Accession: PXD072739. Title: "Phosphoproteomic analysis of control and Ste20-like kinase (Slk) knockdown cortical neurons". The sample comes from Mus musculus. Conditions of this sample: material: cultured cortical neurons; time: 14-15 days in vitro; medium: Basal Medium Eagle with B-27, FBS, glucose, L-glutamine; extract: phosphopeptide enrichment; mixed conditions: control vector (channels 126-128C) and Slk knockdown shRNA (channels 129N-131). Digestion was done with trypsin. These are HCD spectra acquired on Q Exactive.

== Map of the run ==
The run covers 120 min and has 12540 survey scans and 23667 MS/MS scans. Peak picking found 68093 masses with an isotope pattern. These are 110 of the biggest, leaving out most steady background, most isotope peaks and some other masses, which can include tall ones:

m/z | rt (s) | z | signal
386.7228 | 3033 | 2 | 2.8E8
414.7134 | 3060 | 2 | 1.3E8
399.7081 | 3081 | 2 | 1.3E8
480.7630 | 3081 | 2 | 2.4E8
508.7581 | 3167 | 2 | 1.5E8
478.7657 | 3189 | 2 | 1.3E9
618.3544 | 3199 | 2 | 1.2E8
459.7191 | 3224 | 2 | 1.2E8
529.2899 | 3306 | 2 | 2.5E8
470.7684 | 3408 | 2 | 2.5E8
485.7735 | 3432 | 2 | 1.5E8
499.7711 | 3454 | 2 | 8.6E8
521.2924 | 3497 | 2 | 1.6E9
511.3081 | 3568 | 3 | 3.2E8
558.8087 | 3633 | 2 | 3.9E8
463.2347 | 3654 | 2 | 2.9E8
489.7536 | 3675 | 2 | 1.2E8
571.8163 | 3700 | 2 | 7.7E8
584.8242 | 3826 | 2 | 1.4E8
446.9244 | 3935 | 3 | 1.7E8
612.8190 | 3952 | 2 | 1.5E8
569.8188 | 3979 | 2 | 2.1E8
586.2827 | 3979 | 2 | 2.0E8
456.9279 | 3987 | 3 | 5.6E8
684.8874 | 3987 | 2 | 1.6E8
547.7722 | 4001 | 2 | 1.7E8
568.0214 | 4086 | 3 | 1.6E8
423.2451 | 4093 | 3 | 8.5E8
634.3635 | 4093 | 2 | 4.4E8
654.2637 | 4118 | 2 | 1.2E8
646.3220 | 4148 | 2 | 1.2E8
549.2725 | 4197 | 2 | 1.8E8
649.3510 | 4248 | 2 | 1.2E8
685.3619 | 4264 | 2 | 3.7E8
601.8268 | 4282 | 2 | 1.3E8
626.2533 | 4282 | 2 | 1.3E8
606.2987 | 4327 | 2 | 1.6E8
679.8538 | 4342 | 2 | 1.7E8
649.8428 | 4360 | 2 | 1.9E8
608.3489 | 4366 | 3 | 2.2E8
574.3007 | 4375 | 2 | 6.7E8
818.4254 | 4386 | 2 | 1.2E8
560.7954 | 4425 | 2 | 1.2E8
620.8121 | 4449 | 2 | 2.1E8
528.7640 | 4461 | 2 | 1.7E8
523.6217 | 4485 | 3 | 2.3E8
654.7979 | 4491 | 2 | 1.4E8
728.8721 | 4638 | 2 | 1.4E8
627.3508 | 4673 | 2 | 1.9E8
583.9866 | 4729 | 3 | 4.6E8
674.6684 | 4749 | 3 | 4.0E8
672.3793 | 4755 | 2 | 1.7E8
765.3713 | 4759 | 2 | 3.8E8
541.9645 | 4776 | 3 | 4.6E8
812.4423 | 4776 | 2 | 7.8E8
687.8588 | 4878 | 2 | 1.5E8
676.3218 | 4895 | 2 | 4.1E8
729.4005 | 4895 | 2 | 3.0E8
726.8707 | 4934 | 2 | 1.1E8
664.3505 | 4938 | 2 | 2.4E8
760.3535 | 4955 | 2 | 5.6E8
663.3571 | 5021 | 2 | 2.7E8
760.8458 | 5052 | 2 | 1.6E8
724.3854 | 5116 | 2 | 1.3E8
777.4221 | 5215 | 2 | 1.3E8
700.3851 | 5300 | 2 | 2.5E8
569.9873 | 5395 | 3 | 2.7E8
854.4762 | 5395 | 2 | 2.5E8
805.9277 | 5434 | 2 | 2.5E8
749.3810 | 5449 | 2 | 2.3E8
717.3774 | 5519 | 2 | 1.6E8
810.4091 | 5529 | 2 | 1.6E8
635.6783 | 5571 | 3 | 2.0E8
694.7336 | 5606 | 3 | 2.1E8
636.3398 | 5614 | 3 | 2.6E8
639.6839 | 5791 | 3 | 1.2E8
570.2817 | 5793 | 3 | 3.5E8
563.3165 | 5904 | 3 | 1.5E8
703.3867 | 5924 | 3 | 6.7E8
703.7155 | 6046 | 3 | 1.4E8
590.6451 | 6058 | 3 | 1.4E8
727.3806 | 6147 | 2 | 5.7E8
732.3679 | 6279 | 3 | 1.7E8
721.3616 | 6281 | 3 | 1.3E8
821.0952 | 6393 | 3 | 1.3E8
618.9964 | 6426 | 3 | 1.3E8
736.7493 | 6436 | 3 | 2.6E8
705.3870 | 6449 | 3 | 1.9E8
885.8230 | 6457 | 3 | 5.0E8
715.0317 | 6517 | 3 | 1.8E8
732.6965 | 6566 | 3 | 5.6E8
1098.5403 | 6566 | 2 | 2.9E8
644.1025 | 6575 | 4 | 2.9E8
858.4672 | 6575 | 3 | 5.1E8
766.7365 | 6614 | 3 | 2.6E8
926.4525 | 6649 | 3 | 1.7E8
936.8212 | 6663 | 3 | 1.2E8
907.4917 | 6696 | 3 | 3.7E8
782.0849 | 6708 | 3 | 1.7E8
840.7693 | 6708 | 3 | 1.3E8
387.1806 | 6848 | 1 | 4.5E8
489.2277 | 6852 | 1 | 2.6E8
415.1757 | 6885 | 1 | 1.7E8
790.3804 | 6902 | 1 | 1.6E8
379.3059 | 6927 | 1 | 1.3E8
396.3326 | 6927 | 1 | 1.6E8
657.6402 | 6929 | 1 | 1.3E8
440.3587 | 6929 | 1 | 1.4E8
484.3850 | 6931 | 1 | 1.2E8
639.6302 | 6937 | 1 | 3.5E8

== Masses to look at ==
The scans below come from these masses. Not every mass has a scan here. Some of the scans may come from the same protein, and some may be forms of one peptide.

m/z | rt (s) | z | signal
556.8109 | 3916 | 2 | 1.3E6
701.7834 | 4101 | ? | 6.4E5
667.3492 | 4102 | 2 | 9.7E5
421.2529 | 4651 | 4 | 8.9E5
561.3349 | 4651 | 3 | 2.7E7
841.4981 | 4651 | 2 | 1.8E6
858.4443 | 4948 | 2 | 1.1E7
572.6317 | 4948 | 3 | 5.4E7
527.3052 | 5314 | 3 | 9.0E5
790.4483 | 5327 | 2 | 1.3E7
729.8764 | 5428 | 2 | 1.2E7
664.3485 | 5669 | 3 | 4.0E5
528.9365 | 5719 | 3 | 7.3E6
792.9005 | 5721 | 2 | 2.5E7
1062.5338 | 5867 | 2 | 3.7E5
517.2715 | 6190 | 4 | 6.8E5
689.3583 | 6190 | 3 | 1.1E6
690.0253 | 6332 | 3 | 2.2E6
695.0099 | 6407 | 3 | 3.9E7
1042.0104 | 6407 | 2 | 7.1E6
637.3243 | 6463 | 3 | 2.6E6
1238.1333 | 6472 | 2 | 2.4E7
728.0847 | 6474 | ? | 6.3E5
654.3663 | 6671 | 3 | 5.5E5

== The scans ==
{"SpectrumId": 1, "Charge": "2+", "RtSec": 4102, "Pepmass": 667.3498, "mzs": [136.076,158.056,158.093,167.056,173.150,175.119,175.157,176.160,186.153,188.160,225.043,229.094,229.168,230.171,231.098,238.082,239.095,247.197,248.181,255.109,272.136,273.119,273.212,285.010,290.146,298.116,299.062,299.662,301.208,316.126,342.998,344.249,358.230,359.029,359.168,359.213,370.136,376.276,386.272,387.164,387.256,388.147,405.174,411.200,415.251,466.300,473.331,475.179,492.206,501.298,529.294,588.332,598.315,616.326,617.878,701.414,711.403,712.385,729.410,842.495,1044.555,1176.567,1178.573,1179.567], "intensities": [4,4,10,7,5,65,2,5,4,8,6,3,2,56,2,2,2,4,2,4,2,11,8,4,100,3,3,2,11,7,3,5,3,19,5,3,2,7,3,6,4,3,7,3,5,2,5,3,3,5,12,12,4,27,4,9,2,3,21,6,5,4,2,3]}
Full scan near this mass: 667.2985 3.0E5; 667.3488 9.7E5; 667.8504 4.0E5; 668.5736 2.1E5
Suggested sequence: [TMT6plex]-ANNSLISN[Deamidated]DR - 0.99
Source protein: Nitric oxide synthase 1 (Nos1, Q9Z0J4)
Annotation: 158.093 = y1-NH3, 175.119 = y1, 229.094 = internal NN, 230.171 = cleaved tag, 272.136 = y2-H2O, 273.119 = y2-NH3, 273.212 = a1, 290.146 = y2, 298.116 = internal NNS-H2O, 301.208 = b1, 316.126 = internal NNS, 387.164 = y3-H2O, 387.256 = a2, 388.147 = y3-NH3, 405.174 = y3, 415.251 = b2, 475.179 = y4-NH3, 492.206 = y4, 501.298 = a3, 529.294 = b3, 588.332 = a4, 598.315 = b4-H2O, 616.326 = b4, 701.414 = a5, 711.403 = b5-H2O, 712.385 = b5-NH3, 729.410 = b5, 842.495 = b6, 1044.555 = b8

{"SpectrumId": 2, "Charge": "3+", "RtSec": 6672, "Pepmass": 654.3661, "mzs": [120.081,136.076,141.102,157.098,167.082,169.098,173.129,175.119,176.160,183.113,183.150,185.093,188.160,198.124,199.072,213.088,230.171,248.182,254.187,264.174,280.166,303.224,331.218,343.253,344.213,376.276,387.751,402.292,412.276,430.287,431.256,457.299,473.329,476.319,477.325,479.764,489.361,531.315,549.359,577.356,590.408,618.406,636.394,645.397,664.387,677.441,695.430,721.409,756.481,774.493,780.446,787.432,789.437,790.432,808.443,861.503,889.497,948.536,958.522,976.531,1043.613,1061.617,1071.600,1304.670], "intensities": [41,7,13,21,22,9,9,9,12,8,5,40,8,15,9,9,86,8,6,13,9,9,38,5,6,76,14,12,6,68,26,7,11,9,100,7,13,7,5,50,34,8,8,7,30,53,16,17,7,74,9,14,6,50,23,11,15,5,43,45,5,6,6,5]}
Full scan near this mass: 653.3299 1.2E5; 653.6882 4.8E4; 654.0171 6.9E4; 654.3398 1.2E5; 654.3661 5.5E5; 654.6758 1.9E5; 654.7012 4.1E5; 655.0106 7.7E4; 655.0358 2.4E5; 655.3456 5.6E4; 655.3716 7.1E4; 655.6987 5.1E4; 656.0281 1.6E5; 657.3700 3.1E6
Suggested sequence: [TMT6plex]-TVFSGSVS[Phospho]IPSITK[TMT6plex] - 0.85 or [TMT6plex]-TVFSGS[Phospho]VSIPSITK[TMT6plex] - 0.10
The peaks do not settle the modification site.
Source protein: Serine/threonine-protein kinase MRCK alpha (Cdc42bpa, Q3UU96)
Annotation, assuming the first: 120.081 = Imm-F, 157.098 = internal PS-CO, 167.082 = internal PS-H2O, 185.093 = internal PS, 230.171 = cleaved tag, 303.224 = a1, 331.218 = b1, 376.276 = y1, 387.751 = y5²⁺, 402.292 = a2, 412.276 = b2-H2O, 430.287 = b2, 477.325 = y2, 549.359 = a3, 577.356 = b3, 590.408 = y3, 636.394 = a4, 664.387 = b4, 677.441 = y4, 721.409 = b5, 756.481 = y5-H2O, 774.493 = y5, 780.446 = a6, 790.432 = b6-H2O, 808.443 = b6, 889.497 = b7-H2O, 976.531 = b8-H3PO4

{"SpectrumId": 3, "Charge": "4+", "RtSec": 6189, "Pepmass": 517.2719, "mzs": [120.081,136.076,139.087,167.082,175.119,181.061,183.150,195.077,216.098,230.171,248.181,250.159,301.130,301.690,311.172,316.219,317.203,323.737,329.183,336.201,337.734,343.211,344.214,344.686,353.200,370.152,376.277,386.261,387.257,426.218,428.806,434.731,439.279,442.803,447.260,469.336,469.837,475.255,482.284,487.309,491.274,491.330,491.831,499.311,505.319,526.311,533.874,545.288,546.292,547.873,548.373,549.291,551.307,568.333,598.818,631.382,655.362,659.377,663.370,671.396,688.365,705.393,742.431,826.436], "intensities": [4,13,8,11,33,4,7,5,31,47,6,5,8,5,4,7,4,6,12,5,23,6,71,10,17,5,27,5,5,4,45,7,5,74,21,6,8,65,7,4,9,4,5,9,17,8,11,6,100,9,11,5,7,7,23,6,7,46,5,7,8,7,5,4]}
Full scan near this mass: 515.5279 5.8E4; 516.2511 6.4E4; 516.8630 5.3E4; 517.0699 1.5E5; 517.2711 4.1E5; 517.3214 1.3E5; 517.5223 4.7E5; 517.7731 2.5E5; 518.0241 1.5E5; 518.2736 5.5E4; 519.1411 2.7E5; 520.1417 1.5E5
Suggested sequence: [TMT6plex]-NMALLSQLYHS[Phospho]PARR - 0.99
Source protein: ELAV-like protein 1 (Elavl1, P70372)
Annotation: 136.076 = Imm-Y, 175.119 = y1, 216.098 = internal SQ, 230.171 = cleaved tag, 250.159 = y4²⁺, 301.130 = internal YH, 311.172 = internal LSQ-H2O, 316.219 = a1, 329.183 = internal LSQ, 344.214 = b1, 353.200 = y6-H3PO4²⁺, 434.731 = y7-H3PO4²⁺, 447.260 = a2, 475.255 = b2, 482.284 = y4-NH3, 491.274 = y8-H3PO4²⁺, 499.311 = y4, 546.292 = b3, 568.333 = y5-H3PO4, 598.818 = y10-H3PO4²⁺, 631.382 = a4, 655.362 = y11-H3PO4²⁺, 659.377 = b4, 705.393 = y6-H3PO4

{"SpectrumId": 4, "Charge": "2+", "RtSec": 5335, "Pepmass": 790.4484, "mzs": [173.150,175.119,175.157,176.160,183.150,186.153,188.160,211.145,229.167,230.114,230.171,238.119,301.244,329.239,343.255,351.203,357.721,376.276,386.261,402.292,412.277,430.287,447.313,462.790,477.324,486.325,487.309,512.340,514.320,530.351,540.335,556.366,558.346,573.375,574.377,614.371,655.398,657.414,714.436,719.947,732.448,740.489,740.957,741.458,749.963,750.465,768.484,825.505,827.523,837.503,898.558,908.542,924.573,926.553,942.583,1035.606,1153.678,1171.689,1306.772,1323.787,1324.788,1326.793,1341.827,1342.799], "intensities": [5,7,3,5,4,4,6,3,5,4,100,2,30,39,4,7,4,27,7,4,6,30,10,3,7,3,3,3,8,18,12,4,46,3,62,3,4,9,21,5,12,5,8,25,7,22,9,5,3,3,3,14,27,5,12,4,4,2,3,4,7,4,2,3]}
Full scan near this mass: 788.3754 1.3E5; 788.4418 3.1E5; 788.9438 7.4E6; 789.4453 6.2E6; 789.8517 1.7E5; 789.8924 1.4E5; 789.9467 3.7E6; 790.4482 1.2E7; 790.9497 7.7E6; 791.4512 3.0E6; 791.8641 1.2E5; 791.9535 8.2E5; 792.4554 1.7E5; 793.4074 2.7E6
Suggested sequence: [TMT6plex]-VTQPLGT[Phospho]PTK[TMT6plex] - 0.99
Source protein: Nitric oxide synthase 1 (Nos1, Q9Z0J4)
Annotation: 183.150 = internal PL-CO, 211.145 = internal PL, 230.114 = internal TQ, 230.171 = cleaved tag, 301.244 = a1, 329.239 = b1, 357.721 = y5-H3PO4²⁺, 376.276 = y1, 402.292 = a2, 412.277 = b2-H2O, 430.287 = b2, 462.790 = y7-H3PO4²⁺, 477.324 = y2, 530.351 = a3, 540.335 = b3-H2O, 556.366 = y3-H2O, 558.346 = b3, 574.377 = y3, 655.398 = b4, 657.414 = y4-H3PO4, 714.436 = y5-H3PO4, 740.489 = a5, 741.458 = prec-H3PO4²⁺, 768.484 = b5, 825.505 = b6, 827.523 = y6-H3PO4, 908.542 = b7-H3PO4, 924.573 = y7-H3PO4, 1153.678 = y9-H3PO4

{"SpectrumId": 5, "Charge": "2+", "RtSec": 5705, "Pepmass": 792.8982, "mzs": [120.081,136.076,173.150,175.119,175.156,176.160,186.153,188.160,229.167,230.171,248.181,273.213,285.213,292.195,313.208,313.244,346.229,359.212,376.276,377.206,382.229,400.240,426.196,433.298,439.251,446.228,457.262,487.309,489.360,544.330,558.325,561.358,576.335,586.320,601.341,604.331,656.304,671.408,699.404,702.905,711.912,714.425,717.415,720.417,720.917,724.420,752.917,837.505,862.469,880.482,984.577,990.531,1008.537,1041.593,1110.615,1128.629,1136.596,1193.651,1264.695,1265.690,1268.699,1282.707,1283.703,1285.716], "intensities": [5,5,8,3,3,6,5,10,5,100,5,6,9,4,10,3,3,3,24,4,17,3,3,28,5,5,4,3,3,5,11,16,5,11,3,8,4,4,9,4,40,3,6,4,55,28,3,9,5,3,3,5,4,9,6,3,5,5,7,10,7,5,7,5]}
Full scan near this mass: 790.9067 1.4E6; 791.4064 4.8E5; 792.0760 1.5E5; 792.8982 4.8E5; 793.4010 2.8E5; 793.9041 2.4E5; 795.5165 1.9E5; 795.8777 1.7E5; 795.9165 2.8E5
Suggested sequence: [TMT6plex]-M[Oxidation]S[Phospho]GFIYQGK[TMT6plex] - 0.99
Source protein: Rho guanine nucleotide exchange factor 7 (Arhgef7, Q9ES28)
Annotation: 120.081 = Imm-F, 136.076 = Imm-Y, 230.171 = cleaved tag, 376.276 = y1, 377.206 = b1, 433.298 = y2, 446.228 = b2-H3PO4, 544.330 = y3-NH3, 561.358 = y3, 724.420 = y4, 837.505 = y5, 984.577 = y6, 1041.593 = y7, 1110.615 = y8-H3PO4

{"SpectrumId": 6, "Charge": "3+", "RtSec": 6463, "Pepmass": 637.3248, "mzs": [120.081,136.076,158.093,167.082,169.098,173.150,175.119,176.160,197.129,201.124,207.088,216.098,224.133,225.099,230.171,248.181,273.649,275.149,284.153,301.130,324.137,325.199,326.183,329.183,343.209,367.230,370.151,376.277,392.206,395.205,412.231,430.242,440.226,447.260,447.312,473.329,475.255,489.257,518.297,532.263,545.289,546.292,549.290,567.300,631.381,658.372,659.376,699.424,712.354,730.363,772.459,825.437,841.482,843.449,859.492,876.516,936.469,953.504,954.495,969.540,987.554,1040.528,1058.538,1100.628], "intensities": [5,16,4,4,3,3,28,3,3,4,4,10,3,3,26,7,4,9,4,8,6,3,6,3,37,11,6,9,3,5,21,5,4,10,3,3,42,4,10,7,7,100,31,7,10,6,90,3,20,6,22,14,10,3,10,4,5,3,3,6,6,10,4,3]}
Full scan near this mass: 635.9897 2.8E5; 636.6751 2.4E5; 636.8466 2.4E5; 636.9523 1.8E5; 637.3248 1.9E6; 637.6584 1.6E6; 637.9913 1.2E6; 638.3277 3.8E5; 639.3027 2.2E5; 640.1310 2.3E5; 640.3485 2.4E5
Relative to scan 3, this peptide measures about 156.11 Da lighter. Shared peaks include scan 3's b2, b3, b4 and y1. Shifted by that mass: scan 3's y4 to 343.209 (y3 here).
Suggested sequence: [TMT6plex]-NMALLSQLYHS[Phospho]PAR - 0.99
Source protein: ELAV-like protein 1 (Elavl1, P70372)
Annotation: 136.076 = Imm-Y, 158.093 = y1-NH3, 169.098 = internal PA, 175.119 = y1, 201.124 = internal LS, 216.098 = internal SQ, 230.171 = cleaved tag, 275.149 = y5-H3PO4²⁺, 301.130 = internal YH, 324.137 = y5²⁺, 325.199 = y3-H2O, 326.183 = y3-NH3, 329.183 = internal LSQ, 343.209 = y3, 412.231 = y4-H3PO4, 447.260 = a2, 475.255 = b2, 518.297 = a3, 546.292 = b3, 549.290 = y5-H3PO4, 631.381 = a4, 659.376 = b4, 712.354 = y6-H3PO4, 772.459 = b5, 825.437 = y7-H3PO4, 841.482 = b6-H2O, 859.492 = b6, 953.504 = y8-H3PO4, 969.540 = b7-H2O, 987.554 = b7, 1040.528 = y9-H3PO4, 1100.628 = b8

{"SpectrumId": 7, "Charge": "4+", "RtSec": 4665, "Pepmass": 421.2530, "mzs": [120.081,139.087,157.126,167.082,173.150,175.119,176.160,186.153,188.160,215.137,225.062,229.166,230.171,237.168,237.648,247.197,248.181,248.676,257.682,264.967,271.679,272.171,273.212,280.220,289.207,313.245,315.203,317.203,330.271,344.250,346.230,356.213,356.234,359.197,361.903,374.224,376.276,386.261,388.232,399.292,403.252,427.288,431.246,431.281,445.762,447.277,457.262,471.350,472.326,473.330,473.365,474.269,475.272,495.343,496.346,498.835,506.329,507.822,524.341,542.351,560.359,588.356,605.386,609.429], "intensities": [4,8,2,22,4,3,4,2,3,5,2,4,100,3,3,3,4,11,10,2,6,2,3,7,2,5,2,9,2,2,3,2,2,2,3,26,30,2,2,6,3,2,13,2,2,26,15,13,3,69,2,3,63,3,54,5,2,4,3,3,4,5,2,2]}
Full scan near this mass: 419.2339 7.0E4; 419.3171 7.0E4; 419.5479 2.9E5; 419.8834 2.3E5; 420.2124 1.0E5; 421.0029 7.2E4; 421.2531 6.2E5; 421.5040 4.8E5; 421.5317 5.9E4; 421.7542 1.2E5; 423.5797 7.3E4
Suggested sequence: [TMT6plex]-SGTLK[TMT6plex]S[Phospho]PPK[TMT6plex] - 0.98
Source protein: Rho guanine nucleotide exchange factor 7 (Arhgef7, Q9ES28)
Annotation: 215.137 = internal TL, 230.171 = cleaved tag, 237.168 = y2²⁺, 289.207 = a1, 317.203 = b1, 346.230 = a2, 356.213 = b2-H2O, 374.224 = b2, 376.276 = y1, 447.277 = a3, 457.262 = b3-H2O, 471.350 = internal LK[TMT6plex], 473.330 = y2, 475.272 = b3, 498.835 = y5-H3PO4²⁺, 507.822 = b6-H3PO4²⁺, 560.359 = a4, 588.356 = b4

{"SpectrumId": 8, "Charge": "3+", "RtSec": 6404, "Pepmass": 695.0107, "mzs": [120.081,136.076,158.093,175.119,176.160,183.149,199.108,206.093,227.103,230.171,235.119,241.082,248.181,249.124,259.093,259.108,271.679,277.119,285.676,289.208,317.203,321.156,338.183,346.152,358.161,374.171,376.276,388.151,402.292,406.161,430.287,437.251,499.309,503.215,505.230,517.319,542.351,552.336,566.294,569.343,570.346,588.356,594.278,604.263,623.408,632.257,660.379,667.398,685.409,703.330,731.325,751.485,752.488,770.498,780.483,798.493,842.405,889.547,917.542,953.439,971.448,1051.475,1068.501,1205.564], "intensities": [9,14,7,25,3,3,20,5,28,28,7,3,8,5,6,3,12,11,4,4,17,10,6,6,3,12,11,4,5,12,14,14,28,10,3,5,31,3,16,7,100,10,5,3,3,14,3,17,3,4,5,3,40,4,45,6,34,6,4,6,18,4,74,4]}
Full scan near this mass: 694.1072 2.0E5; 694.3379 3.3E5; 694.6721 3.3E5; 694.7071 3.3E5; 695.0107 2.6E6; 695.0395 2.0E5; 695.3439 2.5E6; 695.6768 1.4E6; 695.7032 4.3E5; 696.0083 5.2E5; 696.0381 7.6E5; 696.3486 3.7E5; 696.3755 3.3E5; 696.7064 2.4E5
Suggested sequence: [TMT6plex]-SLS[Phospho]APLHPEFEEVYR - 0.99
Source protein: Coiled-coil domain-containing protein 92 (Ccdc92, Q8VDN4)
Annotation: 120.081 = Imm-F, 136.076 = Imm-Y, 158.093 = y1-NH3, 175.119 = y1, 199.108 = internal PE-CO, 227.103 = internal PE, 230.171 = cleaved tag, 235.119 = internal HP, 241.082 = internal EE-H2O, 249.124 = internal EF-CO, 259.093 = internal EE, 259.108 = internal EF-H2O, 277.119 = internal EF, 289.208 = a1, 317.203 = b1, 321.156 = y2-NH3, 338.183 = y2, 358.161 = internal EEV, 374.171 = internal PEF, 388.151 = internal EFE-H2O, 402.292 = a2, 406.161 = internal EFE, 430.287 = b2, 437.251 = y3, 499.309 = b3-H3PO4, 503.215 = internal PEFE, 505.230 = internal FEEV, 566.294 = y4, 570.346 = b4-H3PO4, 594.278 = y9-H2O²⁺, 632.257 = internal PEFEE, 667.398 = b5-H3PO4, 731.325 = internal PEFEEV, 780.483 = b6-H3PO4, 842.405 = y6, 917.542 = b7-H3PO4, 953.439 = y7-H2O, 971.448 = y7, 1051.475 = y8-NH3, 1068.501 = y8, 1205.564 = y9

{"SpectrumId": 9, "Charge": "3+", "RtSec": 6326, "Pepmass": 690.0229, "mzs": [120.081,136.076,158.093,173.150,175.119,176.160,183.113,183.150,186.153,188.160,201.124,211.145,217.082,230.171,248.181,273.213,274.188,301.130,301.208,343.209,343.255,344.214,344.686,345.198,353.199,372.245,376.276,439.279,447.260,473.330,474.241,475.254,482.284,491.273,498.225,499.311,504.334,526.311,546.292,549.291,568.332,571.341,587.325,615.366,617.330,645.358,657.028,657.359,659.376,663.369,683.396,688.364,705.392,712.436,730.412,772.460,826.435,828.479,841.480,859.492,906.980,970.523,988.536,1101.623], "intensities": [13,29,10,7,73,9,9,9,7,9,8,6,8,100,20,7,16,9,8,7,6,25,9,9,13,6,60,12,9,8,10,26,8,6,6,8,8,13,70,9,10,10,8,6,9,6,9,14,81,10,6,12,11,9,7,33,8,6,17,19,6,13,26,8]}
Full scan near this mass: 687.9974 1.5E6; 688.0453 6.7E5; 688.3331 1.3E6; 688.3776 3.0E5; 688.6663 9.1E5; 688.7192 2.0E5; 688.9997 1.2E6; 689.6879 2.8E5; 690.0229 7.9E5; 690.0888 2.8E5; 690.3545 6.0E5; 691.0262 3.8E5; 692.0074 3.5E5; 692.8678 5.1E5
Suggested sequence: [TMT6plex]-NMALLSQLYHS[Phospho]PARR with an M+2 precursor - 0.85
Source protein: ELAV-like protein 1 (Elavl1, P70372)
Annotation: 136.076 = Imm-Y, 158.093 = y1-NH3, 175.119 = y1, 183.113 = internal LS-H2O, 201.124 = internal LS, 230.171 = cleaved tag, 301.130 = internal YH, 344.214 = b1, 353.199 = y6-H3PO4²⁺, 447.260 = a2, 475.254 = b2, 482.284 = y4-NH3, 491.273 = y8-H3PO4²⁺, 499.311 = y4, 546.292 = b3, 568.332 = y5-H3PO4, 659.376 = b4, 705.392 = y6-H3PO4, 772.460 = b5, 841.480 = b6-H2O, 859.492 = b6, 970.523 = b7-NH3

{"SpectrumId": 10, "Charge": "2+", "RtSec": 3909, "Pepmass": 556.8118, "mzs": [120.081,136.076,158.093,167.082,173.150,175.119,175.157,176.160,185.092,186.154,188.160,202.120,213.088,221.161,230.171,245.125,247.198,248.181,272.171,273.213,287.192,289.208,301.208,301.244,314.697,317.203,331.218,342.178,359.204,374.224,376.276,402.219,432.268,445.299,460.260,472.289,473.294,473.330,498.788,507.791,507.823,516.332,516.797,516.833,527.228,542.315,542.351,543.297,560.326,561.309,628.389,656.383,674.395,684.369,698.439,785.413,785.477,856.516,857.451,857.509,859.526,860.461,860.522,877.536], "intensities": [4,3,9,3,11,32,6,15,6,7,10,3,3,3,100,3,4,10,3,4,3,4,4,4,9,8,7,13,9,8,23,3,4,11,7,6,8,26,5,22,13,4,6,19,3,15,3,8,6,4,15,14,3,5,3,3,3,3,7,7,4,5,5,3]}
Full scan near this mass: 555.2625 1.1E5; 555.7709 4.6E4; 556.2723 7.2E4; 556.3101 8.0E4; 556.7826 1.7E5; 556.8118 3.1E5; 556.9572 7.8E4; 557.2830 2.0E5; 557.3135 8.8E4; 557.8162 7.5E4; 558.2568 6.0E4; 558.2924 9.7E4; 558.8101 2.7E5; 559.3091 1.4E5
Suggested sequence: not identified

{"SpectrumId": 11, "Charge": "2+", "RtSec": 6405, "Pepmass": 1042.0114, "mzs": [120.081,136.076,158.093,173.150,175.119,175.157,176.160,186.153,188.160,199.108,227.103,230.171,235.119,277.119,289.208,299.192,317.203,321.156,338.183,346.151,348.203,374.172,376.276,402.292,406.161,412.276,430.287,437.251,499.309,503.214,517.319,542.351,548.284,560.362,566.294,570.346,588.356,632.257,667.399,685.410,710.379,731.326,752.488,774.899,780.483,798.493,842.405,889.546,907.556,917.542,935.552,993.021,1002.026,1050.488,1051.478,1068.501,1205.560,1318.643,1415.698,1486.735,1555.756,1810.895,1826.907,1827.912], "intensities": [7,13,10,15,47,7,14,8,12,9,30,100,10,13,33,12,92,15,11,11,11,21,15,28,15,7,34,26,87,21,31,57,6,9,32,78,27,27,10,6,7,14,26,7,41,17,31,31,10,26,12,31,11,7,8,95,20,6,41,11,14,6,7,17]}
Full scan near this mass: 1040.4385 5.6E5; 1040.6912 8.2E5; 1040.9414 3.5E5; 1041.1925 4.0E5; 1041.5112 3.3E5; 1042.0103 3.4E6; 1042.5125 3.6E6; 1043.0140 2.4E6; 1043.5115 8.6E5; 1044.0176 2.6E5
The same neutral mass as scan 8, at another charge and at about the same time. Shared peaks include that scan's b2, y1, y2, y3, y4, y6, y8 and y9.
Suggested sequence: [TMT6plex]-SLS[Phospho]APLHPEFEEVYR - 0.99
Source protein: Coiled-coil domain-containing protein 92 (Ccdc92, Q8VDN4)
Annotation: 120.081 = Imm-F, 136.076 = Imm-Y, 158.093 = y1-NH3, 175.119 = y1, 199.108 = internal PE-CO, 227.103 = internal PE, 230.171 = cleaved tag, 235.119 = internal HP, 277.119 = internal EF, 289.208 = a1, 317.203 = b1, 321.156 = y2-NH3, 338.183 = y2, 348.203 = internal PLH, 374.172 = internal PEF, 402.292 = a2, 406.161 = internal EFE, 412.276 = b2-H2O, 430.287 = b2, 437.251 = y3, 499.309 = b3-H3PO4, 503.214 = internal PEFE, 548.284 = y4-H2O, 566.294 = y4, 570.346 = b4-H3PO4, 632.257 = internal PEFEE, 667.399 = b5-H3PO4, 710.379 = b11-H3PO4²⁺, 731.326 = internal PEFEEV, 774.899 = b12-H3PO4²⁺, 780.483 = b6-H3PO4, 842.405 = y6, 917.542 = b7-H3PO4, 993.021 = prec-H3PO4²⁺, 1050.488 = y8-H2O, 1051.478 = y8-NH3, 1068.501 = y8, 1205.560 = y9, 1318.643 = y10, 1415.698 = y11, 1486.735 = y12, 1555.756 = y13-H3PO4

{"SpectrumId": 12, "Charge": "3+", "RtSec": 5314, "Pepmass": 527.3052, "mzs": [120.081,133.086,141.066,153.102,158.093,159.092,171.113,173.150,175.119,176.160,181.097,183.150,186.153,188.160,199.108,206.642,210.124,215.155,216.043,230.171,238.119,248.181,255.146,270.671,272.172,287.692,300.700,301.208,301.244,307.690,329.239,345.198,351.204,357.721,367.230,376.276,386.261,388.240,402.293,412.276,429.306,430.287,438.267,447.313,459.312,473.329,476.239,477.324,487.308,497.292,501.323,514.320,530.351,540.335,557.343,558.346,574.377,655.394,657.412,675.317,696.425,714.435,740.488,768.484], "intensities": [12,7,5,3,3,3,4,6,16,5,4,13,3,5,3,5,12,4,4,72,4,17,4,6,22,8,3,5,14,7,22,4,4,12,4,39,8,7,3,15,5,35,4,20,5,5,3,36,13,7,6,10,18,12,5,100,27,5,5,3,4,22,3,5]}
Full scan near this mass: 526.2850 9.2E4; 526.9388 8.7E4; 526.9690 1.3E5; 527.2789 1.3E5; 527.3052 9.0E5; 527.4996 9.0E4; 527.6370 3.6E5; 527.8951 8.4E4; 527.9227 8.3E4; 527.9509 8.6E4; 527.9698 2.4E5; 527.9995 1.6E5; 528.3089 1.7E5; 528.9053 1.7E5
Same neutral mass as scan 4, at another charge and at about the same time. The peaks in common include scan 4's b1, b2, b3, b4, b5, y1, y2 and y3.
Suggested sequence: [TMT6plex]-VTQPLGT[Phospho]PTK[TMT6plex] - 0.90
Source protein: Nitric oxide synthase 1 (Nos1, Q9Z0J4)
Annotation: 171.113 = internal LG, 181.097 = internal PT-H2O, 199.108 = internal PT, 230.171 = cleaved tag, 287.692 = y3²⁺, 301.244 = a1, 329.239 = b1, 357.721 = y5-H3PO4²⁺, 376.276 = y1, 402.293 = a2, 412.276 = b2-H2O, 430.287 = b2, 459.312 = y2-H2O, 477.324 = y2, 530.351 = a3, 540.335 = b3-H2O, 558.346 = b3, 574.377 = y3, 655.394 = b4, 657.412 = y4-H3PO4, 714.435 = y5-H3PO4, 740.488 = a5, 768.484 = b5

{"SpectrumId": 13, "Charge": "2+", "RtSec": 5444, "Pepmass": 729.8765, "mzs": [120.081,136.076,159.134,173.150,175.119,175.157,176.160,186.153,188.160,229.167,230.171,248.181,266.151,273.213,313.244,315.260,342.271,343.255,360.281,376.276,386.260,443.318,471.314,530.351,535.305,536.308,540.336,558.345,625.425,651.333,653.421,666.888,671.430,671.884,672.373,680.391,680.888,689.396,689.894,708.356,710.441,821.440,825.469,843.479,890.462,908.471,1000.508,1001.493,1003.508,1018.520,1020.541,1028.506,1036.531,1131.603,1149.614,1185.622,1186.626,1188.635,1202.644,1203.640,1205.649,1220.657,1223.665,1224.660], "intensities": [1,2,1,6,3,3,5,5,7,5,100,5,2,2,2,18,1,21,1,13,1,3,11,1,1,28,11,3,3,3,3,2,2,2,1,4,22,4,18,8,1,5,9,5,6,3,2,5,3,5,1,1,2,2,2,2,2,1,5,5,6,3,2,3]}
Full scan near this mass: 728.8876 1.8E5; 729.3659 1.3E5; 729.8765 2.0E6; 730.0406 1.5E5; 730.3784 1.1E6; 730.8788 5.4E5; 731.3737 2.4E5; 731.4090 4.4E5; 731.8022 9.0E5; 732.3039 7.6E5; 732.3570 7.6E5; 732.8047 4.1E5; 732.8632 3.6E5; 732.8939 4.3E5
Suggested sequence: [TMT6plex]-IQS[Phospho]LGDC[Carbamidomethyl]K[TMT6plex] - 0.99
Source protein: Alanine--tRNA ligase, cytoplasmic (Aars1, Q8BGQ7)
Annotation: 230.171 = cleaved tag, 315.260 = a1, 343.255 = b1, 376.276 = y1, 443.318 = a2, 471.314 = b2, 536.308 = y2, 540.336 = b3-H3PO4, 651.333 = y3, 653.421 = b4-H3PO4, 680.888 = prec-H3PO4²⁺, 708.356 = y4, 710.441 = b5-H3PO4, 821.440 = y5, 825.469 = b6-H3PO4, 890.462 = y6-H3PO4, 1018.520 = y7-H3PO4

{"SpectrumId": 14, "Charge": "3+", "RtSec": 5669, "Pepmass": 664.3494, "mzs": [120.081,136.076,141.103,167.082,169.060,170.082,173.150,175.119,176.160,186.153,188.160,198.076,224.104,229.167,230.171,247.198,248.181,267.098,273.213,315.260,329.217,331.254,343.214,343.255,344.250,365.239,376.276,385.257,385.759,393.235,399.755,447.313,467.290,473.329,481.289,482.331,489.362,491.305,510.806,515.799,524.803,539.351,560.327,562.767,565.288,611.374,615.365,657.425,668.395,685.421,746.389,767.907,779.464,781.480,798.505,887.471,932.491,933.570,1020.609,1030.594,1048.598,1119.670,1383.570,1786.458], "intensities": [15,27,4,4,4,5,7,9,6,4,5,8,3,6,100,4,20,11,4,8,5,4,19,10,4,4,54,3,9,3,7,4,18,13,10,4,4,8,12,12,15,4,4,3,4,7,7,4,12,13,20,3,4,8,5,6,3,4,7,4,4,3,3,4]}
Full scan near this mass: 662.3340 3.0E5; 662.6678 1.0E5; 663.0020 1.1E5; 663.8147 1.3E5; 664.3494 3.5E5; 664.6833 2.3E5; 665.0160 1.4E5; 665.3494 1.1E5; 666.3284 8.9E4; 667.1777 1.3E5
Suggested sequence: [TMT6plex]-RLGELYSVGES[Phospho]DK[TMT6plex] - 0.98
Source protein: Cadherin-8 (Cdh8, P97291)
Annotation: 136.076 = Imm-Y, 230.171 = cleaved tag, 343.214 = b4²⁺, 376.276 = y1, 399.755 = b5²⁺, 481.289 = b6²⁺, 482.331 = b2-NH3, 491.305 = y2, 515.799 = b7-H2O²⁺, 524.803 = b7²⁺, 539.351 = b3-NH3, 560.327 = y3-H3PO4, 657.425 = a4, 668.395 = b4-NH3, 685.421 = b4, 746.389 = y5-H3PO4, 781.480 = b5-NH3, 798.505 = b5, 932.491 = y7-H3PO4, 1020.609 = a7, 1030.594 = b7-H2O, 1048.598 = b7

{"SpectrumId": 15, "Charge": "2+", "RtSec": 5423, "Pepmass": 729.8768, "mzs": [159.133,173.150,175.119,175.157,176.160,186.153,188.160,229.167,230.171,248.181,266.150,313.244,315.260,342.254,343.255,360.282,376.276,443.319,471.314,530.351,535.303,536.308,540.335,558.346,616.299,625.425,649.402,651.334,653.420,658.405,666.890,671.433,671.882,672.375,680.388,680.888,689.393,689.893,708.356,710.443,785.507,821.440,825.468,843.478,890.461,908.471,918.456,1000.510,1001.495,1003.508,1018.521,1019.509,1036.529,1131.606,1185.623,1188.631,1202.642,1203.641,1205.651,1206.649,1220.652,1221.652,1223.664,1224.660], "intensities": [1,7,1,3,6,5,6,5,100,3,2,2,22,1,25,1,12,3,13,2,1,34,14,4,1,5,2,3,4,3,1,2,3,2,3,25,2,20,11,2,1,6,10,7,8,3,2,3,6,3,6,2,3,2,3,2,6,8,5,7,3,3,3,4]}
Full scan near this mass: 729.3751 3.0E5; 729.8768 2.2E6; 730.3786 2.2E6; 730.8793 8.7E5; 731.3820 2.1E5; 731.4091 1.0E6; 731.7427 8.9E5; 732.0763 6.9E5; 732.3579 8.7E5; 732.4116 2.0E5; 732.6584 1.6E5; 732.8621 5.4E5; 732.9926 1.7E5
The same precursor as scan 13 and at about the same time. The peaks in common include that scan's b1, b2, y1, y2, y3, y4 and y5.
Suggested sequence: [TMT6plex]-IQS[Phospho]LGDC[Carbamidomethyl]K[TMT6plex] - 0.99
Source protein: Alanine--tRNA ligase, cytoplasmic (Aars1, Q8BGQ7)
Annotation: 230.171 = cleaved tag, 315.260 = a1, 343.255 = b1, 376.276 = y1, 443.319 = a2, 471.314 = b2, 536.308 = y2, 540.335 = b3-H3PO4, 651.334 = y3, 653.420 = b4-H3PO4, 680.888 = prec-H3PO4²⁺, 708.356 = y4, 710.443 = b5-H3PO4, 821.440 = y5, 825.468 = b6-H3PO4, 890.461 = y6-H3PO4, 1018.521 = y7-H3PO4

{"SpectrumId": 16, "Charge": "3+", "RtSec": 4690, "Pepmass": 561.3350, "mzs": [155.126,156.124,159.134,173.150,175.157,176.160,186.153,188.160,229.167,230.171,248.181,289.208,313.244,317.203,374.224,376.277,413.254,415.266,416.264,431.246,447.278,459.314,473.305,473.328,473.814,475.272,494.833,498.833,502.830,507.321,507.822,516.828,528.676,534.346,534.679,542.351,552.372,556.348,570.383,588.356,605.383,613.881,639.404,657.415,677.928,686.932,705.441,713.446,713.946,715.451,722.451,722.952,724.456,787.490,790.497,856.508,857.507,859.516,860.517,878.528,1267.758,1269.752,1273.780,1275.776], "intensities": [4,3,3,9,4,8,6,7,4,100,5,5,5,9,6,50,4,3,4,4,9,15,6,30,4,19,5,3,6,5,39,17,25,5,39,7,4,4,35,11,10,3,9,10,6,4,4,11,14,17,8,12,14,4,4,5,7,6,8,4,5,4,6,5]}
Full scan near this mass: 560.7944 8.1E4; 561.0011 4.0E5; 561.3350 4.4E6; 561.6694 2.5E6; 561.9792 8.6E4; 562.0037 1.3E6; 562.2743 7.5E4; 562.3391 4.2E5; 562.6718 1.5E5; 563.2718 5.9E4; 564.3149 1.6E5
Same neutral mass as scan 7, at another charge and at about the same time. Recurring here: scan 7's b1, b2, b3, b4, y1 and y2.
Suggested sequence: [TMT6plex]-SGTLK[TMT6plex]S[Phospho]PPK[TMT6plex] - 0.99
Source protein: Rho guanine nucleotide exchange factor 7 (Arhgef7, Q9ES28)
Annotation: 230.171 = cleaved tag, 289.208 = a1, 317.203 = b1, 374.224 = b2, 376.277 = y1, 447.278 = a3, 473.328 = y2, 475.272 = b3, 498.833 = y5-H3PO4²⁺, 507.822 = b6-H3PO4²⁺, 528.676 = prec-H3PO4³⁺, 552.372 = y3-H2O, 556.348 = b7-H3PO4²⁺, 570.383 = y3, 588.356 = b4, 639.404 = y4-H3PO4

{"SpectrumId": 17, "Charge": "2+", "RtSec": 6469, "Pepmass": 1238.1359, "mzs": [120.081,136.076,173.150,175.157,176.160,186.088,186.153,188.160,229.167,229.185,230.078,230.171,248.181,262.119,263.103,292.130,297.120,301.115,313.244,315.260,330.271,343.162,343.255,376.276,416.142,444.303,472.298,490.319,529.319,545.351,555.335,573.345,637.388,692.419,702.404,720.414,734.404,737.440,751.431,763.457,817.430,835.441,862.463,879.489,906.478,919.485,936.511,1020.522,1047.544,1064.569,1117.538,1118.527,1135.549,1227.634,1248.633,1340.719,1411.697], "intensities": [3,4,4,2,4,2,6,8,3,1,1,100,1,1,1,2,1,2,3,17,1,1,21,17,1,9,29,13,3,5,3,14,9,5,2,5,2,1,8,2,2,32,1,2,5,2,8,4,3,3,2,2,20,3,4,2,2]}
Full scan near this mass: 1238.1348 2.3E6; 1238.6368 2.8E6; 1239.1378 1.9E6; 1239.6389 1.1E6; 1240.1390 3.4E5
Suggested sequence: [TMT6plex]-LETFDANDLYQGQNFNK[TMT6plex] - 0.99
Source protein: Rho guanine nucleotide exchange factor 7 (Arhgef7, Q9ES28)
Annotation: 120.081 = Imm-F, 136.076 = Imm-Y, 186.088 = internal AN, 230.078 = internal ND, 230.171 = cleaved tag, 262.119 = internal NF, 263.103 = internal FD, 292.130 = internal YQ, 301.115 = internal DAN, 315.260 = a1, 343.162 = internal NDL, 343.255 = b1, 376.276 = y1, 416.142 = internal DAND, 444.303 = a2, 472.298 = b2, 490.319 = y2, 545.351 = a3, 555.335 = b3-H2O, 573.345 = b3, 637.388 = y3, 692.419 = a4, 702.404 = b4-H2O, 720.414 = b4, 734.404 = y4-NH3, 751.431 = y4, 817.430 = b5-H2O, 835.441 = b5, 862.463 = y5-NH3, 879.489 = y5, 906.478 = b6, 919.485 = y6-NH3, 936.511 = y6, 1020.522 = b7, 1047.544 = y7-NH3, 1064.569 = y7, 1117.538 = b8-H2O, 1118.527 = b8-NH3, 1135.549 = b8, 1227.634 = y8, 1248.633 = b9, 1340.719 = y9, 1411.697 = b10

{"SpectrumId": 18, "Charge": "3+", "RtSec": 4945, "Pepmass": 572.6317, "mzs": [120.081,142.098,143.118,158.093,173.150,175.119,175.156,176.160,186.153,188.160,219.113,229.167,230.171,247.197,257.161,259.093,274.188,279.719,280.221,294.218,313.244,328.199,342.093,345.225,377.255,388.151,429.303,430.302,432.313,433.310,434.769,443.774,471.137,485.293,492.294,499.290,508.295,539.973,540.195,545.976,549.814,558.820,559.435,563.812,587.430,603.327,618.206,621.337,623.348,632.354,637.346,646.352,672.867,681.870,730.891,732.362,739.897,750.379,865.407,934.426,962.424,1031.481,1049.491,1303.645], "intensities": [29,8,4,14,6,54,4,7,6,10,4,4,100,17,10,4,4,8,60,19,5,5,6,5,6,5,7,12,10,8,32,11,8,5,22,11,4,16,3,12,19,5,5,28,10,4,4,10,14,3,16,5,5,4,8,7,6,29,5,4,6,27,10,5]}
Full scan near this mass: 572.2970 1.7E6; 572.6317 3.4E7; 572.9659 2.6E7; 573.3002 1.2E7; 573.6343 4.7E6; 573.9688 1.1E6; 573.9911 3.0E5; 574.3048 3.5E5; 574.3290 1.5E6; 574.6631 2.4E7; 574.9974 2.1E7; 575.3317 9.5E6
Suggested sequence: [TMT6plex]-K[TMT6plex]PS[Phospho]DEEFAVR - 0.99
Source protein: Rho guanine nucleotide exchange factor 7 (Arhgef7, Q9ES28)
Annotation: 120.081 = Imm-F, 158.093 = y1-NH3, 175.119 = y1, 219.113 = internal FA, 230.171 = cleaved tag, 257.161 = y2-NH3, 259.093 = internal EE, 274.188 = y2, 294.218 = b1²⁺, 328.199 = y3-NH3, 345.225 = y3, 377.255 = b3-H3PO4²⁺, 434.769 = b4-H3PO4²⁺, 492.294 = y4, 499.290 = b5-H3PO4²⁺, 539.973 = prec-H3PO4³⁺, 559.435 = a1, 563.812 = b6-H3PO4²⁺, 587.430 = b1, 603.327 = y5-H2O, 621.337 = y5, 637.346 = b7-H3PO4²⁺, 672.867 = b8-H3PO4²⁺, 732.362 = y6-H2O, 750.379 = y6, 865.407 = y7, 934.426 = y8-H3PO4, 1031.481 = y9-H3PO4

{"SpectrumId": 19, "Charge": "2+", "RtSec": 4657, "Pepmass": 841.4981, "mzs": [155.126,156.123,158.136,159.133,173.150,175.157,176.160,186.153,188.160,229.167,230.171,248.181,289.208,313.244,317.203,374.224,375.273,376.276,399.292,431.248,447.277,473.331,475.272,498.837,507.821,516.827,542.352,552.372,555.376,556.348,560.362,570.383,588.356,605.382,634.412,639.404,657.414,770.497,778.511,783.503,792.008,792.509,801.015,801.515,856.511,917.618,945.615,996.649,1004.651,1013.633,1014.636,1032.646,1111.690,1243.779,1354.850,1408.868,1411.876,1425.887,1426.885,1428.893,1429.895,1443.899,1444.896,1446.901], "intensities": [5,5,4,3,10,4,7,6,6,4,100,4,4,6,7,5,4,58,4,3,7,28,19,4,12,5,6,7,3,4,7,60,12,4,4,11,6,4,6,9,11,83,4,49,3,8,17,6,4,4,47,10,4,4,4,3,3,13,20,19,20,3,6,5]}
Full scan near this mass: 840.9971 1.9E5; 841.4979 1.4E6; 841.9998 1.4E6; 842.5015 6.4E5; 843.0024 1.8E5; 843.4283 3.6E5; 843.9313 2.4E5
The same neutral mass as scan 7, in a different charge state and at about the same time. Recurring here: that scan's b1, b2, b3, b4, y1 and y2.
Suggested sequence: [TMT6plex]-SGTLK[TMT6plex]S[Phospho]PPK[TMT6plex] - 0.99
Source protein: Rho guanine nucleotide exchange factor 7 (Arhgef7, Q9ES28)
Annotation: 230.171 = cleaved tag, 289.208 = a1, 317.203 = b1, 374.224 = b2, 376.276 = y1, 447.277 = a3, 473.331 = y2, 475.272 = b3, 498.837 = y5-H3PO4²⁺, 507.821 = b6-H3PO4²⁺, 552.372 = y3-H2O, 555.376 = y6-H3PO4²⁺, 556.348 = b7-H3PO4²⁺, 560.362 = a4, 570.383 = y3, 588.356 = b4, 634.412 = y8-H3PO4²⁺, 639.404 = y4-H3PO4, 792.509 = prec-H3PO4²⁺, 917.618 = a5, 945.615 = b5, 1014.636 = b6-H3PO4, 1111.690 = b7-H3PO4

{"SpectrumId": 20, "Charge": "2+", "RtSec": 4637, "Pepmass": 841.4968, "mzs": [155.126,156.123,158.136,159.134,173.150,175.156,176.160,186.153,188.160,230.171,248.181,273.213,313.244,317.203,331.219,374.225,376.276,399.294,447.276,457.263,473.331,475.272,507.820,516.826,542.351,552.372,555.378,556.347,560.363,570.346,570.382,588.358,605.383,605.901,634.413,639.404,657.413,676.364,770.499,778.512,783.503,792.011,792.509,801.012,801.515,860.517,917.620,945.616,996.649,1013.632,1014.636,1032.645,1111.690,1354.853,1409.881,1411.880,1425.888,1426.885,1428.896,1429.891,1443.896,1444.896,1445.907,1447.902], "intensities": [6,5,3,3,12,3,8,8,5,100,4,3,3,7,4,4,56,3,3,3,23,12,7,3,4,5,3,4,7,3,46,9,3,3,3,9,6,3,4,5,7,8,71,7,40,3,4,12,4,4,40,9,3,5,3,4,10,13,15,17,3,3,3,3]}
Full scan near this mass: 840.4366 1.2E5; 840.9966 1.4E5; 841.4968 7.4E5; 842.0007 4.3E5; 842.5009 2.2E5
Same precursor as scan 19 and at about the same time. Shared peaks include scan 19's b1, b2, b3, b4, b5, y1, y2 and y3.
Suggested sequence: [TMT6plex]-SGTLK[TMT6plex]S[Phospho]PPK[TMT6plex] - 0.99
Source protein: Rho guanine nucleotide exchange factor 7 (Arhgef7, Q9ES28)
Annotation: 230.171 = cleaved tag, 317.203 = b1, 374.225 = b2, 376.276 = y1, 447.276 = a3, 457.263 = b3-H2O, 473.331 = y2, 475.272 = b3, 507.820 = b6-H3PO4²⁺, 552.372 = y3-H2O, 555.378 = y6-H3PO4²⁺, 556.347 = b7-H3PO4²⁺, 560.363 = a4, 570.346 = b4-H2O, 570.382 = y3, 588.358 = b4, 605.901 = y7-H3PO4²⁺, 634.413 = y8-H3PO4²⁺, 639.404 = y4-H3PO4, 792.509 = prec-H3PO4²⁺, 917.620 = a5, 945.616 = b5, 1014.636 = b6-H3PO4, 1111.690 = b7-H3PO4

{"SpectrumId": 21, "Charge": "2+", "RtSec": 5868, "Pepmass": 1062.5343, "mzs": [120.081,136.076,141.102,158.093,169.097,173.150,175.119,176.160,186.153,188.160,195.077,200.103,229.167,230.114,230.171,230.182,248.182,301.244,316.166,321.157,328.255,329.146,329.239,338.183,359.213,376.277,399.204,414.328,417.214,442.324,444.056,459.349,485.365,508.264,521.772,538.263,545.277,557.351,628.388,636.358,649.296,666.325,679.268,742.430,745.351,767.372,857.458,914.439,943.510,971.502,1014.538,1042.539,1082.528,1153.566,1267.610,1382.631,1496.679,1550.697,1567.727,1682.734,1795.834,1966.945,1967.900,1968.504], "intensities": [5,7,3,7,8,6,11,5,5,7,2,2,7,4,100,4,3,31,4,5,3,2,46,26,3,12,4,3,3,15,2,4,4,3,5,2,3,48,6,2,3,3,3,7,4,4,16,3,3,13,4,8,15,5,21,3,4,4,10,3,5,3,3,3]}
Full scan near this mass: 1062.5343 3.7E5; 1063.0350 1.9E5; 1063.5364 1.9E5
Suggested sequence: [TMT6plex]-VLDANDNAPAFTQAEYR - 0.99
Source protein: Protocadherin gamma A2 (Pcdhga2, Q91XY6)
Annotation: 120.081 = Imm-F, 136.076 = Imm-Y, 141.102 = internal AP-CO, 158.093 = y1-NH3, 169.097 = internal AP, 175.119 = y1, 200.103 = internal QA, 230.114 = internal TQ, 230.171 = cleaved tag, 301.244 = a1, 316.166 = internal PAF, 321.157 = y2-NH3, 329.146 = internal QAE, 329.239 = b1, 338.183 = y2, 414.328 = a2, 417.214 = internal PAFT, 442.324 = b2, 538.263 = y4, 545.277 = internal PAFTQ, 557.351 = b3, 628.388 = b4, 649.296 = y5-NH3, 666.325 = y5, 742.430 = b5, 767.372 = y6, 857.458 = b6, 914.439 = y7, 943.510 = a7, 971.502 = b7, 1014.538 = a8, 1042.539 = b8, 1082.528 = y9, 1153.566 = y10, 1267.610 = y11, 1382.631 = y12, 1496.679 = y13, 1550.697 = y14-NH3, 1567.727 = y14, 1682.734 = y15, 1795.834 = y16

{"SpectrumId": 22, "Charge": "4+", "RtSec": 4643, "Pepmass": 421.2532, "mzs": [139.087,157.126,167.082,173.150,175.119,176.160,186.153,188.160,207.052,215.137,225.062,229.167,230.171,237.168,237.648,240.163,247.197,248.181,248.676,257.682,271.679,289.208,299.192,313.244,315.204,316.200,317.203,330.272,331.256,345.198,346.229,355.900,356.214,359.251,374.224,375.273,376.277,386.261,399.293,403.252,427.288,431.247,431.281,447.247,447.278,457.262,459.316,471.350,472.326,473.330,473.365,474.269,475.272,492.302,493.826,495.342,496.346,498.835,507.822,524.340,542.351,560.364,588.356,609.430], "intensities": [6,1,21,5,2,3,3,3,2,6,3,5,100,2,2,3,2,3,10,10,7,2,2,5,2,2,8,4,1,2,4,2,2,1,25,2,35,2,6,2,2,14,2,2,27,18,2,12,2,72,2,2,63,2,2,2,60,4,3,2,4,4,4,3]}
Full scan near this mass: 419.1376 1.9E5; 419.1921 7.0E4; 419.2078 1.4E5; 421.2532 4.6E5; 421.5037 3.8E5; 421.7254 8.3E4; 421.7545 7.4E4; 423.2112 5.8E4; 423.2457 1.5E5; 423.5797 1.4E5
The same neutral mass as scan 16, at another charge. Shared peaks include scan 16's b1, b2, b3, b4, y1 and y2.
Suggested sequence: [TMT6plex]-SGTLK[TMT6plex]S[Phospho]PPK[TMT6plex] - 0.98
Source protein: Rho guanine nucleotide exchange factor 7 (Arhgef7, Q9ES28)
Annotation: 215.137 = internal TL, 230.171 = cleaved tag, 237.168 = y2²⁺, 289.208 = a1, 317.203 = b1, 346.229 = a2, 356.214 = b2-H2O, 359.251 = y1-NH3, 374.224 = b2, 376.277 = y1, 447.278 = a3, 457.262 = b3-H2O, 471.350 = internal LK[TMT6plex], 473.330 = y2, 475.272 = b3, 498.835 = y5-H3PO4²⁺, 507.822 = b6-H3PO4²⁺, 560.364 = a4, 588.356 = b4

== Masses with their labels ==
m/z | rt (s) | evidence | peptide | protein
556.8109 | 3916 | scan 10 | unknown | -
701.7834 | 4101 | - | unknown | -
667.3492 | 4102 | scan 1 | [TMT6plex]-ANNSLISN[Deamidated]DR | Nos1
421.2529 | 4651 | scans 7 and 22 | [TMT6plex]-SGTLK[TMT6plex]S[Phospho]PPK[TMT6plex] | Arhgef7
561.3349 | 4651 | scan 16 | [TMT6plex]-SGTLK[TMT6plex]S[Phospho]PPK[TMT6plex] | Arhgef7
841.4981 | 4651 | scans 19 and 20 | [TMT6plex]-SGTLK[TMT6plex]S[Phospho]PPK[TMT6plex] | Arhgef7
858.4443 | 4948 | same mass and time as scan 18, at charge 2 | [TMT6plex]-K[TMT6plex]PS[Phospho]DEEFAVR | Arhgef7
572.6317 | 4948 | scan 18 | [TMT6plex]-K[TMT6plex]PS[Phospho]DEEFAVR | Arhgef7
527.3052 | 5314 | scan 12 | [TMT6plex]-VTQPLGT[Phospho]PTK[TMT6plex] | Nos1
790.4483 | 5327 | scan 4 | [TMT6plex]-VTQPLGT[Phospho]PTK[TMT6plex] | Nos1
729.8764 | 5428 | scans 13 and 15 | [TMT6plex]-IQS[Phospho]LGDC[Carbamidomethyl]K[TMT6plex] | Aars1
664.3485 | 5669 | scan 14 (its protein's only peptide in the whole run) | [TMT6plex]-RLGELYSVGES[Phospho]DK[TMT6plex] | Cdh8 (rests on one peptide)
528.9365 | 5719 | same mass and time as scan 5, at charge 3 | [TMT6plex]-M[Oxidation]S[Phospho]GFIYQGK[TMT6plex] | Arhgef7
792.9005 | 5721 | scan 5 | [TMT6plex]-M[Oxidation]S[Phospho]GFIYQGK[TMT6plex] | Arhgef7
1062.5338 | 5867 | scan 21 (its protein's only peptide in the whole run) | [TMT6plex]-VLDANDNAPAFTQAEYR | Pcdhga2 (rests on one peptide)
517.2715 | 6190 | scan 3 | [TMT6plex]-NMALLSQLYHS[Phospho]PARR | Elavl1
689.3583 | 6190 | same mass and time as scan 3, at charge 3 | [TMT6plex]-NMALLSQLYHS[Phospho]PARR | Elavl1
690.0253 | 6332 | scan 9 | [TMT6plex]-NMALLSQLYHS[Phospho]PARR with an M+2 precursor | Elavl1
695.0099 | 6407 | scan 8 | [TMT6plex]-SLS[Phospho]APLHPEFEEVYR | Ccdc92
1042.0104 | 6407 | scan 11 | [TMT6plex]-SLS[Phospho]APLHPEFEEVYR | Ccdc92
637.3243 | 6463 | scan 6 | [TMT6plex]-NMALLSQLYHS[Phospho]PAR | Elavl1
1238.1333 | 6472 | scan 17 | [TMT6plex]-LETFDANDLYQGQNFNK[TMT6plex] | Arhgef7
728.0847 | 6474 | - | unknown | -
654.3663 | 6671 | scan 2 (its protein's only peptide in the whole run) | [TMT6plex]-TVFSGSVS[Phospho]IPSITK[TMT6plex] (site uncertain) | Cdc42bpa (rests on one peptide)

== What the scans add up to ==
- Scans 1, 4 and 12: 2 peptides of Nitric oxide synthase 1 (Nos1, Q9Z0J4). These scans cover residues 122-131 and 953-962 of its 1429 residues.
- Scans 3, 6 and 9: 2 peptides of ELAV-like protein 1 (Elavl1, P70372). These scans cover residues 192-206 of its 326 residues.
- Scans 5, 7, 16, 17, 18, 19, 20 and 22: 4 peptides of Rho guanine nucleotide exchange factor 7 (Arhgef7, Q9ES28). These scans cover residues 83-99, 231-239, 496-504 and 671-680 of its 862 residues.